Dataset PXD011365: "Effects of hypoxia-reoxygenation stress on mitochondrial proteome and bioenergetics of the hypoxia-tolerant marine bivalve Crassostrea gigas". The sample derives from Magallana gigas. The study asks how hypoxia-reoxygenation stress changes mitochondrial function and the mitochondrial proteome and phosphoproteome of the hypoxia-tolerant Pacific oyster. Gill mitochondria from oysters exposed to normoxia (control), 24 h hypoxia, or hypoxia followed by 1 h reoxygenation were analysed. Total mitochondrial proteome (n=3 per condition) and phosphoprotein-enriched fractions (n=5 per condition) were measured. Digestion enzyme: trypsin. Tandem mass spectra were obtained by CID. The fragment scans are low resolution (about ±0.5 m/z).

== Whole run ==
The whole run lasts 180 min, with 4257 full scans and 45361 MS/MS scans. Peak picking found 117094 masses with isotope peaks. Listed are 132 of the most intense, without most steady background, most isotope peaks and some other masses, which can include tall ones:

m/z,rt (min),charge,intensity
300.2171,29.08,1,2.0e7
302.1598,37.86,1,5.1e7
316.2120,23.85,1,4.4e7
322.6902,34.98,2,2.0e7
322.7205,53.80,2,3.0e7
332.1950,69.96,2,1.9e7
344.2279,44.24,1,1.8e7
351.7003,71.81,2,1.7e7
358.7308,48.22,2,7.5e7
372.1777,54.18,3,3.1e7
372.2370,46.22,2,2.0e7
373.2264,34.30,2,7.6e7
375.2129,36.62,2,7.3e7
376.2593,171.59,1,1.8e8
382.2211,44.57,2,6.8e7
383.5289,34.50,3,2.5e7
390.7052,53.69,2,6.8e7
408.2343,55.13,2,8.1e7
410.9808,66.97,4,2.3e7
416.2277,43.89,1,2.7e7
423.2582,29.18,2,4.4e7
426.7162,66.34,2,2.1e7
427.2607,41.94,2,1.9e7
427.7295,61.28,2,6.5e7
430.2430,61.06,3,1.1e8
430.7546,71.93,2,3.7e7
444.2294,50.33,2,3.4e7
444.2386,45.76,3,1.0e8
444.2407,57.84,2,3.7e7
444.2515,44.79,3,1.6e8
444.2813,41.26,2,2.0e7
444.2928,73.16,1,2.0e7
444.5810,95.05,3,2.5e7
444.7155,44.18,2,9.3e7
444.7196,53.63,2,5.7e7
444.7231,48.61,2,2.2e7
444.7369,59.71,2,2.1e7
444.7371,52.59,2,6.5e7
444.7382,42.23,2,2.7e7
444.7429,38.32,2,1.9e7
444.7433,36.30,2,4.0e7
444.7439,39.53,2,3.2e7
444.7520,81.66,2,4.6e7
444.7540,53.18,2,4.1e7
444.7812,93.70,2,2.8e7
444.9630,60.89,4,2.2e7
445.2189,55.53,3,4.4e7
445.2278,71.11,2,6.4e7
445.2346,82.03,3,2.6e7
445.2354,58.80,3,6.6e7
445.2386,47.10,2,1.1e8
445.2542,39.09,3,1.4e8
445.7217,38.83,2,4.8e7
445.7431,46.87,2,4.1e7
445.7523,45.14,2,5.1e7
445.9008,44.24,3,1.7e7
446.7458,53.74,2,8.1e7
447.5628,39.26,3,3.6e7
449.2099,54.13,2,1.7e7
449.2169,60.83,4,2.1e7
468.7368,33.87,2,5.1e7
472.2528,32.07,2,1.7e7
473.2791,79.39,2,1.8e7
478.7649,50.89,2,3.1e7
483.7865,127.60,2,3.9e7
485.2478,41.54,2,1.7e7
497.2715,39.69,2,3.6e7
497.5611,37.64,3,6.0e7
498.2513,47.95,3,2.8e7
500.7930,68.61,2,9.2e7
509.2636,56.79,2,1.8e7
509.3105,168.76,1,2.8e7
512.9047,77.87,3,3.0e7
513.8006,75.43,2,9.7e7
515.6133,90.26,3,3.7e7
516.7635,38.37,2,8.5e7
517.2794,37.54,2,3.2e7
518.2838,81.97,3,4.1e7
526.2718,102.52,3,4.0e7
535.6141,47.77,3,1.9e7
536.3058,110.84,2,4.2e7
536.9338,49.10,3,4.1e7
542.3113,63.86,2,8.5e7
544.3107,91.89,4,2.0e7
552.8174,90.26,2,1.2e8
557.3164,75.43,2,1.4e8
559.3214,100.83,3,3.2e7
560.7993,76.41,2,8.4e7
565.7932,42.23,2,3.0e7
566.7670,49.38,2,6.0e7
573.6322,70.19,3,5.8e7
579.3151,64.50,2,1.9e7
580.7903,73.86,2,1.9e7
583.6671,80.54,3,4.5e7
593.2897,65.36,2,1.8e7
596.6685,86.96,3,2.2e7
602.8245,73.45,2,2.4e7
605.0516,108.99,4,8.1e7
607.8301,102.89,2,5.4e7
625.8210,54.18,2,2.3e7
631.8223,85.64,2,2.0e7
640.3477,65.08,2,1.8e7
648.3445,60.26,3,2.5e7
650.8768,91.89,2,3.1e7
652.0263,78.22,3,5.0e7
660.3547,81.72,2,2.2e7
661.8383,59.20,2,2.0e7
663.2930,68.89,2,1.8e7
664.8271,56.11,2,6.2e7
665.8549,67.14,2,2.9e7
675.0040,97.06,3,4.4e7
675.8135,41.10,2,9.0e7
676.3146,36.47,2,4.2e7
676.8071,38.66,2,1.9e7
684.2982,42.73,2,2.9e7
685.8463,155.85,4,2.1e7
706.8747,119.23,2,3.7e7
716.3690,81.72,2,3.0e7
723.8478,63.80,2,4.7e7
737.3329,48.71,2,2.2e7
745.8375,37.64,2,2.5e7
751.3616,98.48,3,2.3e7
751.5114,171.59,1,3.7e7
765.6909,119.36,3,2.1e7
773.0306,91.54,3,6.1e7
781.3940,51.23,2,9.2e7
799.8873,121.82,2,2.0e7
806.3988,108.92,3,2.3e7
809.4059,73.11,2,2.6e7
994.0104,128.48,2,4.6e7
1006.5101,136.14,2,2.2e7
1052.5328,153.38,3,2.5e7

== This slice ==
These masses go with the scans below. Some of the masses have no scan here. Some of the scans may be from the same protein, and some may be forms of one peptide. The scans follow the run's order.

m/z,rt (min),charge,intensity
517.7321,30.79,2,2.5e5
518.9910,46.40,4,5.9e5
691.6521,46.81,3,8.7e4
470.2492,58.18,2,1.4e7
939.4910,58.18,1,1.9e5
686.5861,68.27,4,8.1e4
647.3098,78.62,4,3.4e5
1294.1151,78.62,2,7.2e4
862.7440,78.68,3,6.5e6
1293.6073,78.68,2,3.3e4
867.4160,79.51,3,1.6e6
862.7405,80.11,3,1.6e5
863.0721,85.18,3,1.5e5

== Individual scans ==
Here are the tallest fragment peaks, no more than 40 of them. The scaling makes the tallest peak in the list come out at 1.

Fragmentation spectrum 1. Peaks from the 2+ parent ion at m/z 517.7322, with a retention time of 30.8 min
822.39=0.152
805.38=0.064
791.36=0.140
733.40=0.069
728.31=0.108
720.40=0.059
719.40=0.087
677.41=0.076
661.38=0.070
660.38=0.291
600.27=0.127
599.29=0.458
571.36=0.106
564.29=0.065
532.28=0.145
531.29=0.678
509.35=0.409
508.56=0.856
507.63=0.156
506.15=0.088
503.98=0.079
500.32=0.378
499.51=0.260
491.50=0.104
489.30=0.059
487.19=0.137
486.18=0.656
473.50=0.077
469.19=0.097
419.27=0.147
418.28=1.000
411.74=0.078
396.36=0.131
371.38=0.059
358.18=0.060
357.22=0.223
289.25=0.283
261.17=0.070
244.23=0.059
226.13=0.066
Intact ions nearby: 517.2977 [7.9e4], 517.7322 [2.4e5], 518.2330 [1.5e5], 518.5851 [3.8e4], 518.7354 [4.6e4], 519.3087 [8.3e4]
Explained peaks:
289.25	y(2)
418.28	y(3)
531.29	y(4)
660.38	y(5)
791.36	y(6)
396.36	y(6)²⁺
244.23	b(2)
226.13	b(2)-H2O
357.22	b(3)-H2O
486.18	b(4)-H2O
599.29	b(5)-H2O
728.31	b(6)-H2O
508.56	precursor-H2O²⁺
419.27	y(3)+i
532.28	y(4)+i
661.38	y(5)+i
Best hit: ENMEIENR
Certainty: 99%

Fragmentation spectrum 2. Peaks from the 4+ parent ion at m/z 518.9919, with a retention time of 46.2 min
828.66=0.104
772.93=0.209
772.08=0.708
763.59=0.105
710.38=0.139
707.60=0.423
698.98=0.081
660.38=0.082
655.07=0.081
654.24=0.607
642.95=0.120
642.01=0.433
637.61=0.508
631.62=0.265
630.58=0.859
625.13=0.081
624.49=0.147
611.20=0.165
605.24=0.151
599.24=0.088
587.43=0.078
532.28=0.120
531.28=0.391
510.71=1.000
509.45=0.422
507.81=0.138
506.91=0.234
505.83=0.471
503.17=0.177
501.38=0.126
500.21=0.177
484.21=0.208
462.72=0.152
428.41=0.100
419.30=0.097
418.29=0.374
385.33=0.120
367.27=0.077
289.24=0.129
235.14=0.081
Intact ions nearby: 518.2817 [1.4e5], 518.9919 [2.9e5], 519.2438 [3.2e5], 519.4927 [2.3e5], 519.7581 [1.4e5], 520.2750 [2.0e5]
Compared with scan 1, this peptide measures about 1038.49 Da heavier. The peaks in common include scan 1's y(2), y(3) and y(4).
Explained peaks:
289.24	y(2)
418.29	y(3)
531.28	y(4)
605.24	y(14)³⁺
637.61	y(15)³⁺
642.01	b(10)²⁺
428.41	b(10)³⁺
707.60	b(11)²⁺
772.08	b(12)²⁺
828.66	b(13)²⁺
660.38	y(5) or y(10)²⁺
419.30	y(3)+i
532.28	y(4)+i
Best hit: YPLHENERENMEIENR
Certainty: 90%

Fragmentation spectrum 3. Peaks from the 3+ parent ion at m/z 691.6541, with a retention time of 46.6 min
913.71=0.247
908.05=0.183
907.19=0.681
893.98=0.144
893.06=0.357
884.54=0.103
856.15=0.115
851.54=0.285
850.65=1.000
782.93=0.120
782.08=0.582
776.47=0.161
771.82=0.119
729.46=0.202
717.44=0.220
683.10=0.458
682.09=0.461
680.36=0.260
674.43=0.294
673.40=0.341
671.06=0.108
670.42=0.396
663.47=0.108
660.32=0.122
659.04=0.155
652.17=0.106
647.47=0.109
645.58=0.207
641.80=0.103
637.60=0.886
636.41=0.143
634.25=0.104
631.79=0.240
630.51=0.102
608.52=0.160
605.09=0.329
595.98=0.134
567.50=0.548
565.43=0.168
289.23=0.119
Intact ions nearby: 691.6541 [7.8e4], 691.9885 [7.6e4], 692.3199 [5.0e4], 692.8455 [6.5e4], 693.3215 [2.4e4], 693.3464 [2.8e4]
The same neutral mass as scan 2, at another charge and at about the same time. Shared peaks include that scan's b(10)²⁺, b(12)²⁺, y(2), y(14)³⁺ and y(15)³⁺.
Explained peaks:
289.23	y(2)
595.98	y(9)²⁺
717.44	y(11)²⁺
782.08	y(12)²⁺
850.65	y(13)²⁺
567.50	y(13)³⁺
907.19	y(14)²⁺
605.09	y(14)³⁺
637.60	y(15)³⁺
641.80	b(10)²⁺
771.82	b(12)²⁺
893.06	b(14)²⁺
660.32	y(5) or y(10)²⁺
Best hit: YPLHENERENMEIENR
Certainty: 99%

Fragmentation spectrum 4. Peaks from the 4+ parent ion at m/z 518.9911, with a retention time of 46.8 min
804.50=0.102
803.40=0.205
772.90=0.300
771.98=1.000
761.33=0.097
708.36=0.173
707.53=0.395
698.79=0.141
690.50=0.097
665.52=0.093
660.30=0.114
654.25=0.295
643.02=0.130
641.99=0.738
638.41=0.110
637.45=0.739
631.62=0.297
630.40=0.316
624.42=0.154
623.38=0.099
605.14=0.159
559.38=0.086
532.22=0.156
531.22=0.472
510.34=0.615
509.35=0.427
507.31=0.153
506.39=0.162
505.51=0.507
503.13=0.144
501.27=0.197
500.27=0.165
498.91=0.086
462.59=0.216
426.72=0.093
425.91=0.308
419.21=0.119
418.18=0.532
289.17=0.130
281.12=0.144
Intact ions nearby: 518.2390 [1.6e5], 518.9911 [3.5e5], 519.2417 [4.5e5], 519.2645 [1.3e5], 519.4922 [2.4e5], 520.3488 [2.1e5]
Same precursor as scan 2. Recurring here: that scan's b(10)²⁺, b(11)²⁺, b(12)²⁺, y(2), y(3), y(4), y(14)³⁺ and y(15)³⁺.
Explained peaks:
289.17	y(2)
418.18	y(3)
531.22	y(4)
605.14	y(14)³⁺
637.45	y(15)³⁺
641.99	b(10)²⁺
707.53	b(11)²⁺
771.98	b(12)²⁺
660.30	y(5) or y(10)²⁺
419.21	y(3)+i
532.22	y(4)+i
Best hit: YPLHENERENMEIENR
Certainty: 90%

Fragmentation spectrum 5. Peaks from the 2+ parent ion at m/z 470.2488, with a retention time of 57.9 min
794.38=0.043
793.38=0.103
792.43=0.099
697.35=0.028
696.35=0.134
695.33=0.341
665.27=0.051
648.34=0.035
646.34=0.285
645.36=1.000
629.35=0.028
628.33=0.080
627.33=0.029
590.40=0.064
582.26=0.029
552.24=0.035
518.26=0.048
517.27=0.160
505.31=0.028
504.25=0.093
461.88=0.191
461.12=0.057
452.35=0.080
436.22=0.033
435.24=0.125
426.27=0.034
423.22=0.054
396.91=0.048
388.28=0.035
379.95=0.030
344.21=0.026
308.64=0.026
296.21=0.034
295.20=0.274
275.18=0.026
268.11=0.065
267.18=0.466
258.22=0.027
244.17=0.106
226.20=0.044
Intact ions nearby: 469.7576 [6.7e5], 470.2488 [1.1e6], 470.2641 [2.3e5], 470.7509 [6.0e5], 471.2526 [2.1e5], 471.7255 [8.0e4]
Explained peaks:
275.18	y(2)
388.28	y(3)
517.27	y(4)
645.36	y(5)
792.43	y(6)
295.20	b(2)
423.22	b(3)
552.24	b(4)
665.27	b(5)
793.38	b(6)
258.22	y(2)-NH3
627.33	y(5)-H2O
628.33	y(5)-NH3
648.34	b(5)-NH3
267.18	a(2)
518.26	y(4)+i
629.35	y(5)-NH3+i
646.34	y(5)+i
794.38	b(6)+i
Best hit: FFQELQK
Certainty: 99%

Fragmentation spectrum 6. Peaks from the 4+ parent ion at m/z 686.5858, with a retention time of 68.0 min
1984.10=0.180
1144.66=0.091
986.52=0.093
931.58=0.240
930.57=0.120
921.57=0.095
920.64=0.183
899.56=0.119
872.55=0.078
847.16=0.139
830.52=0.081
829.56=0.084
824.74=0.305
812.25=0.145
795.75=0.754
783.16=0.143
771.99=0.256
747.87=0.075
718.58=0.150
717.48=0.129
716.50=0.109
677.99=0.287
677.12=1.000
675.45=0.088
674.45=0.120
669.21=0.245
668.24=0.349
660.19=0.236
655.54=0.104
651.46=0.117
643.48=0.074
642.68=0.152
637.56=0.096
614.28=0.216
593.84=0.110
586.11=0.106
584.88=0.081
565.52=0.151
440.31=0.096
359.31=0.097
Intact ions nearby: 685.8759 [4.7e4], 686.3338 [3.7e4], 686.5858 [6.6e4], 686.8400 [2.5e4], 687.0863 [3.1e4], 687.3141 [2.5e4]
Explained peaks:
359.31	y(3)
920.64	y(9)
642.68	b(11)²⁺
747.87	b(13)²⁺
812.25	b(14)²⁺
565.52	b(15)³⁺
771.99	b(21)³⁺
795.75	b(22)³⁺
824.74	b(23)³⁺
674.45	y(6)-NH3
921.57	y(9)+i
Best hit: RGRPVVGC[Carbamidomethyl]C[Carbamidomethyl]IEPIQAEGGDNFASPR isolated at M+1
Certainty: 85%

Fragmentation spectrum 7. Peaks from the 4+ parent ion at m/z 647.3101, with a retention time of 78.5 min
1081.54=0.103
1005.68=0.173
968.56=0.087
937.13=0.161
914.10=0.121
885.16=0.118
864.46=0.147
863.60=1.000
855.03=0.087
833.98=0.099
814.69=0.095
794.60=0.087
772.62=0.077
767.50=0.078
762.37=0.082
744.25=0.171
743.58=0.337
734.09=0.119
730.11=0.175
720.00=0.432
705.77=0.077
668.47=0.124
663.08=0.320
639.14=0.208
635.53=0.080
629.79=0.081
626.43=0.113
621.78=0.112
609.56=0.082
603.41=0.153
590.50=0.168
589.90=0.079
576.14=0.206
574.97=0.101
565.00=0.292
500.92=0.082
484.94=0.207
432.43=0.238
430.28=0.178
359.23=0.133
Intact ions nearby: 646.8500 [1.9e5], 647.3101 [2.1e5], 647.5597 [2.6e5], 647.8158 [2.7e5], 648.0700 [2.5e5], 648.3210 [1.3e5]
Explained peaks:
359.23	y(3)
430.28	y(4)
863.60	y(8)
432.43	y(8)²⁺
730.11	y(14)²⁺
794.60	y(15)²⁺
565.00	b(10)²⁺
734.09	b(13)²⁺
833.98	b(15)²⁺
1005.68	b(19)²⁺
864.46	y(8)+i
Best hit: GRPVVGC[Carbamidomethyl]C[Carbamidomethyl]IEPIQAEGGDNFASPR
Certainty: 90%

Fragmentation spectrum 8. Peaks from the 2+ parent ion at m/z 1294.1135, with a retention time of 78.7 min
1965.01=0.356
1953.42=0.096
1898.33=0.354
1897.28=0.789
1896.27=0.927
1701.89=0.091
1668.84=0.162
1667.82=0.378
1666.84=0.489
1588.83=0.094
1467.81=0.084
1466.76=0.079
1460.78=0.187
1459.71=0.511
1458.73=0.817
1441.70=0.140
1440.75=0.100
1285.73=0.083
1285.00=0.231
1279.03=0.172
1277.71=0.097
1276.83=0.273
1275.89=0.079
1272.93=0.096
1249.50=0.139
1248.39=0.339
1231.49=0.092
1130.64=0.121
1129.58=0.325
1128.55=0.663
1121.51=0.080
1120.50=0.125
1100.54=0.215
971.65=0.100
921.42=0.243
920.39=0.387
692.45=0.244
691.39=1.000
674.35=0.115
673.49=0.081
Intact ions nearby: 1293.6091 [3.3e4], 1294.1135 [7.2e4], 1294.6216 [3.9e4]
Explained peaks:
691.39	y(6)
920.39	y(9)
1120.50	y(11)
1248.39	y(12)
1458.73	y(14)
1128.55	b(10)
1466.76	b(13)
1666.84	b(15)
674.35	y(6)-NH3
1231.49	y(12)-NH3
1440.75	y(14)-H2O
1441.70	y(14)-NH3
971.65	a(9)
1100.54	a(10)
692.45	y(6)+i
921.42	y(9)+i
1121.51	y(11)+i
1129.58	b(10)+i
1249.50	y(12)+i
1459.71	y(14)+i
1467.81	b(13)+i
1667.82	b(15)+i
Best hit: GRPVVGC[Carbamidomethyl]C[Carbamidomethyl]IEPIQAEGGDNFASPR isolated at M+1
Certainty: 60%

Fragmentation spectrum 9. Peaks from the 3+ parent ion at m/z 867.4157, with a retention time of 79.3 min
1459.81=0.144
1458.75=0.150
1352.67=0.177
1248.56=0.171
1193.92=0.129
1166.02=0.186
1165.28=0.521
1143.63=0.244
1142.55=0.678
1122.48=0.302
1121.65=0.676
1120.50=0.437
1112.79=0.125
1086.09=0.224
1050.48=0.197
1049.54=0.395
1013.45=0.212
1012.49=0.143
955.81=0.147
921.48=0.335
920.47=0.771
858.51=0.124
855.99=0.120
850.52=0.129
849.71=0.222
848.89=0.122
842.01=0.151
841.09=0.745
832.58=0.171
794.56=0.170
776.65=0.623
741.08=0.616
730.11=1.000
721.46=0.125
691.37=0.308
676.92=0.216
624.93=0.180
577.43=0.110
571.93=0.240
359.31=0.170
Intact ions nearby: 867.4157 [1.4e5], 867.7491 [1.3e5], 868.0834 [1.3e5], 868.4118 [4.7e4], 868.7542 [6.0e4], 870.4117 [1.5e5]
Relative to scan 7, this peptide measures about 14.01 Da heavier. Recurring here: that scan's y(3), y(14)²⁺ and y(15)²⁺. Moved by the same mass, divided by the ion's charge: that scan's b(10)²⁺ to 571.93, b(13)²⁺ to 741.08, b(15)²⁺ to 841.09, b(19)²⁺ to 1012.49.
Explained peaks:
359.31	y(3)
577.43	y(5)
691.37	y(6)
920.47	y(9)
1049.54	y(10)
1120.50	y(11)
1248.56	y(12)
624.93	y(12)²⁺
1458.75	y(14)
730.11	y(14)²⁺
794.56	y(15)²⁺
1193.92	y(22)²⁺
1013.45	b(9)
1142.55	b(10)
571.93	b(10)²⁺
1352.67	b(12)
676.92	b(12)²⁺
741.08	b(13)²⁺
776.65	b(14)²⁺
841.09	b(15)²⁺
955.81	b(18)²⁺
1012.49	b(19)²⁺
1086.09	b(20)²⁺
1121.65	b(21)²⁺
1165.28	b(22)²⁺
1112.79	b(21)-H2O²⁺
921.48	y(9)+i
1050.48	y(10)+i
1143.63	b(10)+i
1459.81	y(14)+i
Best hit: GRPVVGC[Carbamidomethyl]C[Propionamide]IEPIQAEGGDNFASPR
Certainty: 65%

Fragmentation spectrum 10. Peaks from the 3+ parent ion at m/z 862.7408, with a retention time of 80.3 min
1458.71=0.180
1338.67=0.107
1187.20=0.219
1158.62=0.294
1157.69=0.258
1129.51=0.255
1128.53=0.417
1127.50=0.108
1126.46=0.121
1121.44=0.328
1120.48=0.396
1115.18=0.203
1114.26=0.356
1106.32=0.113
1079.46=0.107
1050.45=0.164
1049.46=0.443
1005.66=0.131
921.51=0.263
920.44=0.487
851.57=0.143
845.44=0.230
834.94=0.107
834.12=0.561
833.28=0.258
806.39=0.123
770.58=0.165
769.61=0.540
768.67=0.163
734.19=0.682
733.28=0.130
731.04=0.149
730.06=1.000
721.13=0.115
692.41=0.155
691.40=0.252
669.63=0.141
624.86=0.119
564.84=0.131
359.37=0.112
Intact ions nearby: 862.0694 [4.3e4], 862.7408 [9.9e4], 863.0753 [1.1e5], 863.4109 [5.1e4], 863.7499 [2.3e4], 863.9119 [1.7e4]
The same neutral mass as scan 7, at another charge, but 2 min later. The peaks in common include scan 7's b(10)²⁺, b(13)²⁺, b(15)²⁺, b(19)²⁺, y(3) and y(14)²⁺.
Explained peaks:
359.37	y(3)
691.40	y(6)
806.39	y(7)
920.44	y(9)
1049.46	y(10)
1120.48	y(11)
624.86	y(12)²⁺
1458.71	y(14)
730.06	y(14)²⁺
1187.20	y(22)²⁺
1128.53	b(10)
564.84	b(10)²⁺
1338.67	b(12)
734.19	b(13)²⁺
769.61	b(14)²⁺
834.12	b(15)²⁺
1005.66	b(19)²⁺
1079.46	b(20)²⁺
1114.26	b(21)²⁺
845.44	y(8)-H2O
921.51	y(9)+i
1050.45	y(10)+i
1121.44	y(11)+i
1129.51	b(10)+i
Best hit: GRPVVGC[Carbamidomethyl]C[Carbamidomethyl]IEPIQAEGGDNFASPR
Certainty: 99%

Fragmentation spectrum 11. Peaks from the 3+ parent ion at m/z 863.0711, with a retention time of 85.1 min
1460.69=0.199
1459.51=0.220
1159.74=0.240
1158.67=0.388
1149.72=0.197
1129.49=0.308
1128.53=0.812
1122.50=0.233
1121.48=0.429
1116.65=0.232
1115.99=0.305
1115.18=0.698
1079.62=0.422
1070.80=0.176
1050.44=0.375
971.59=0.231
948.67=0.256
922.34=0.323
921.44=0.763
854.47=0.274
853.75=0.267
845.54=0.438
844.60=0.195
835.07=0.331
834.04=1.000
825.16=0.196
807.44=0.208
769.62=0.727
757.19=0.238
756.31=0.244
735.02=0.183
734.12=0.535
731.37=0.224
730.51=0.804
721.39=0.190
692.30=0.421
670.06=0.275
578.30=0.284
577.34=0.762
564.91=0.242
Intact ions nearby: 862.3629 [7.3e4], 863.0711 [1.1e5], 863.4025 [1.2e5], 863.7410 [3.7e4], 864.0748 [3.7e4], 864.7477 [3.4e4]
Against scan 7, the neutral mass is about 0.98 Da heavier. Recurring here: scan 7's b(10)²⁺, b(13)²⁺, b(15)²⁺ and y(14)²⁺.
Explained peaks:
577.34	y(5)
692.30	y(6)
807.44	y(7)
921.44	y(9)
1050.44	y(10)
1121.48	y(11)
730.51	y(14)²⁺
1128.53	b(10)
564.91	b(10)²⁺
670.06	b(12)²⁺
734.12	b(13)²⁺
769.62	b(14)²⁺
834.04	b(15)²⁺
948.67	b(18)²⁺
1079.62	b(20)²⁺
1115.18	b(21)²⁺
1158.67	b(22)²⁺
721.39	y(14)-H2O²⁺
825.16	b(15)-H2O²⁺
1149.72	b(22)-H2O²⁺
971.59	a(9)
578.30	y(5)+i
922.34	y(9)+i
1122.50	y(11)+i
1129.49	b(10)+i
Best hit: GRPVVGC[Carbamidomethyl]C[Carbamidomethyl]IEPIQAEGGDN[Deamidated]FASPR
Certainty: 85%

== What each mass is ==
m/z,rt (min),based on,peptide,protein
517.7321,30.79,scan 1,ENMEIENR,(S)-3-amino-2-methylpropionate transaminase (K1QXS3)
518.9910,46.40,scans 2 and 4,YPLHENERENMEIENR,(S)-3-amino-2-methylpropionate transaminase (K1QXS3)
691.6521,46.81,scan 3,YPLHENERENMEIENR,(S)-3-amino-2-methylpropionate transaminase (K1QXS3)
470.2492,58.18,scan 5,FFQELQK,(S)-3-amino-2-methylpropionate transaminase (K1QXS3)
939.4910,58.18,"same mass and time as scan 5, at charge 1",FFQELQK,(S)-3-amino-2-methylpropionate transaminase (K1QXS3)
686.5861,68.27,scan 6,RGRPVVGC[Carbamidomethyl]C[Carbamidomethyl]IEPIQAEGGDNFASPR isolated at M+1,(S)-3-amino-2-methylpropionate transaminase (K1QXS3)
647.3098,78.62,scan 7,GRPVVGC[Carbamidomethyl]C[Carbamidomethyl]IEPIQAEGGDNFASPR,(S)-3-amino-2-methylpropionate transaminase (K1QXS3)
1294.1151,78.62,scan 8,GRPVVGC[Carbamidomethyl]C[Carbamidomethyl]IEPIQAEGGDNFASPR isolated at M+1 (uncertain),"(S)-3-amino-2-methylpropionate transaminase (K1QXS3), if the peptide is right"
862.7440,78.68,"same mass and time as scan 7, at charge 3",GRPVVGC[Carbamidomethyl]C[Carbamidomethyl]IEPIQAEGGDNFASPR,(S)-3-amino-2-methylpropionate transaminase (K1QXS3)
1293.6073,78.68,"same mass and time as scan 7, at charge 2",GRPVVGC[Carbamidomethyl]C[Carbamidomethyl]IEPIQAEGGDNFASPR,(S)-3-amino-2-methylpropionate transaminase (K1QXS3)
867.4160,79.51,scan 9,GRPVVGC[Carbamidomethyl]C[Propionamide]IEPIQAEGGDNFASPR (uncertain),"(S)-3-amino-2-methylpropionate transaminase (K1QXS3), if the peptide is right"
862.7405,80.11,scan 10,GRPVVGC[Carbamidomethyl]C[Carbamidomethyl]IEPIQAEGGDNFASPR,(S)-3-amino-2-methylpropionate transaminase (K1QXS3)
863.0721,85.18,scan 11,GRPVVGC[Carbamidomethyl]C[Carbamidomethyl]IEPIQAEGGDN[Deamidated]FASPR,(S)-3-amino-2-methylpropionate transaminase (K1QXS3)

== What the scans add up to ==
- Scans 1, 2, 3, 4, 5, 6, 7, 10 and 11: 5 peptides of (S)-3-amino-2-methylpropionate transaminase (CGI_10025808, K1QXS3, Magallana gigas). These scans cover residues 195-210 and 225-256 of its 443 residues. Scans 8 and 9 may belong here too.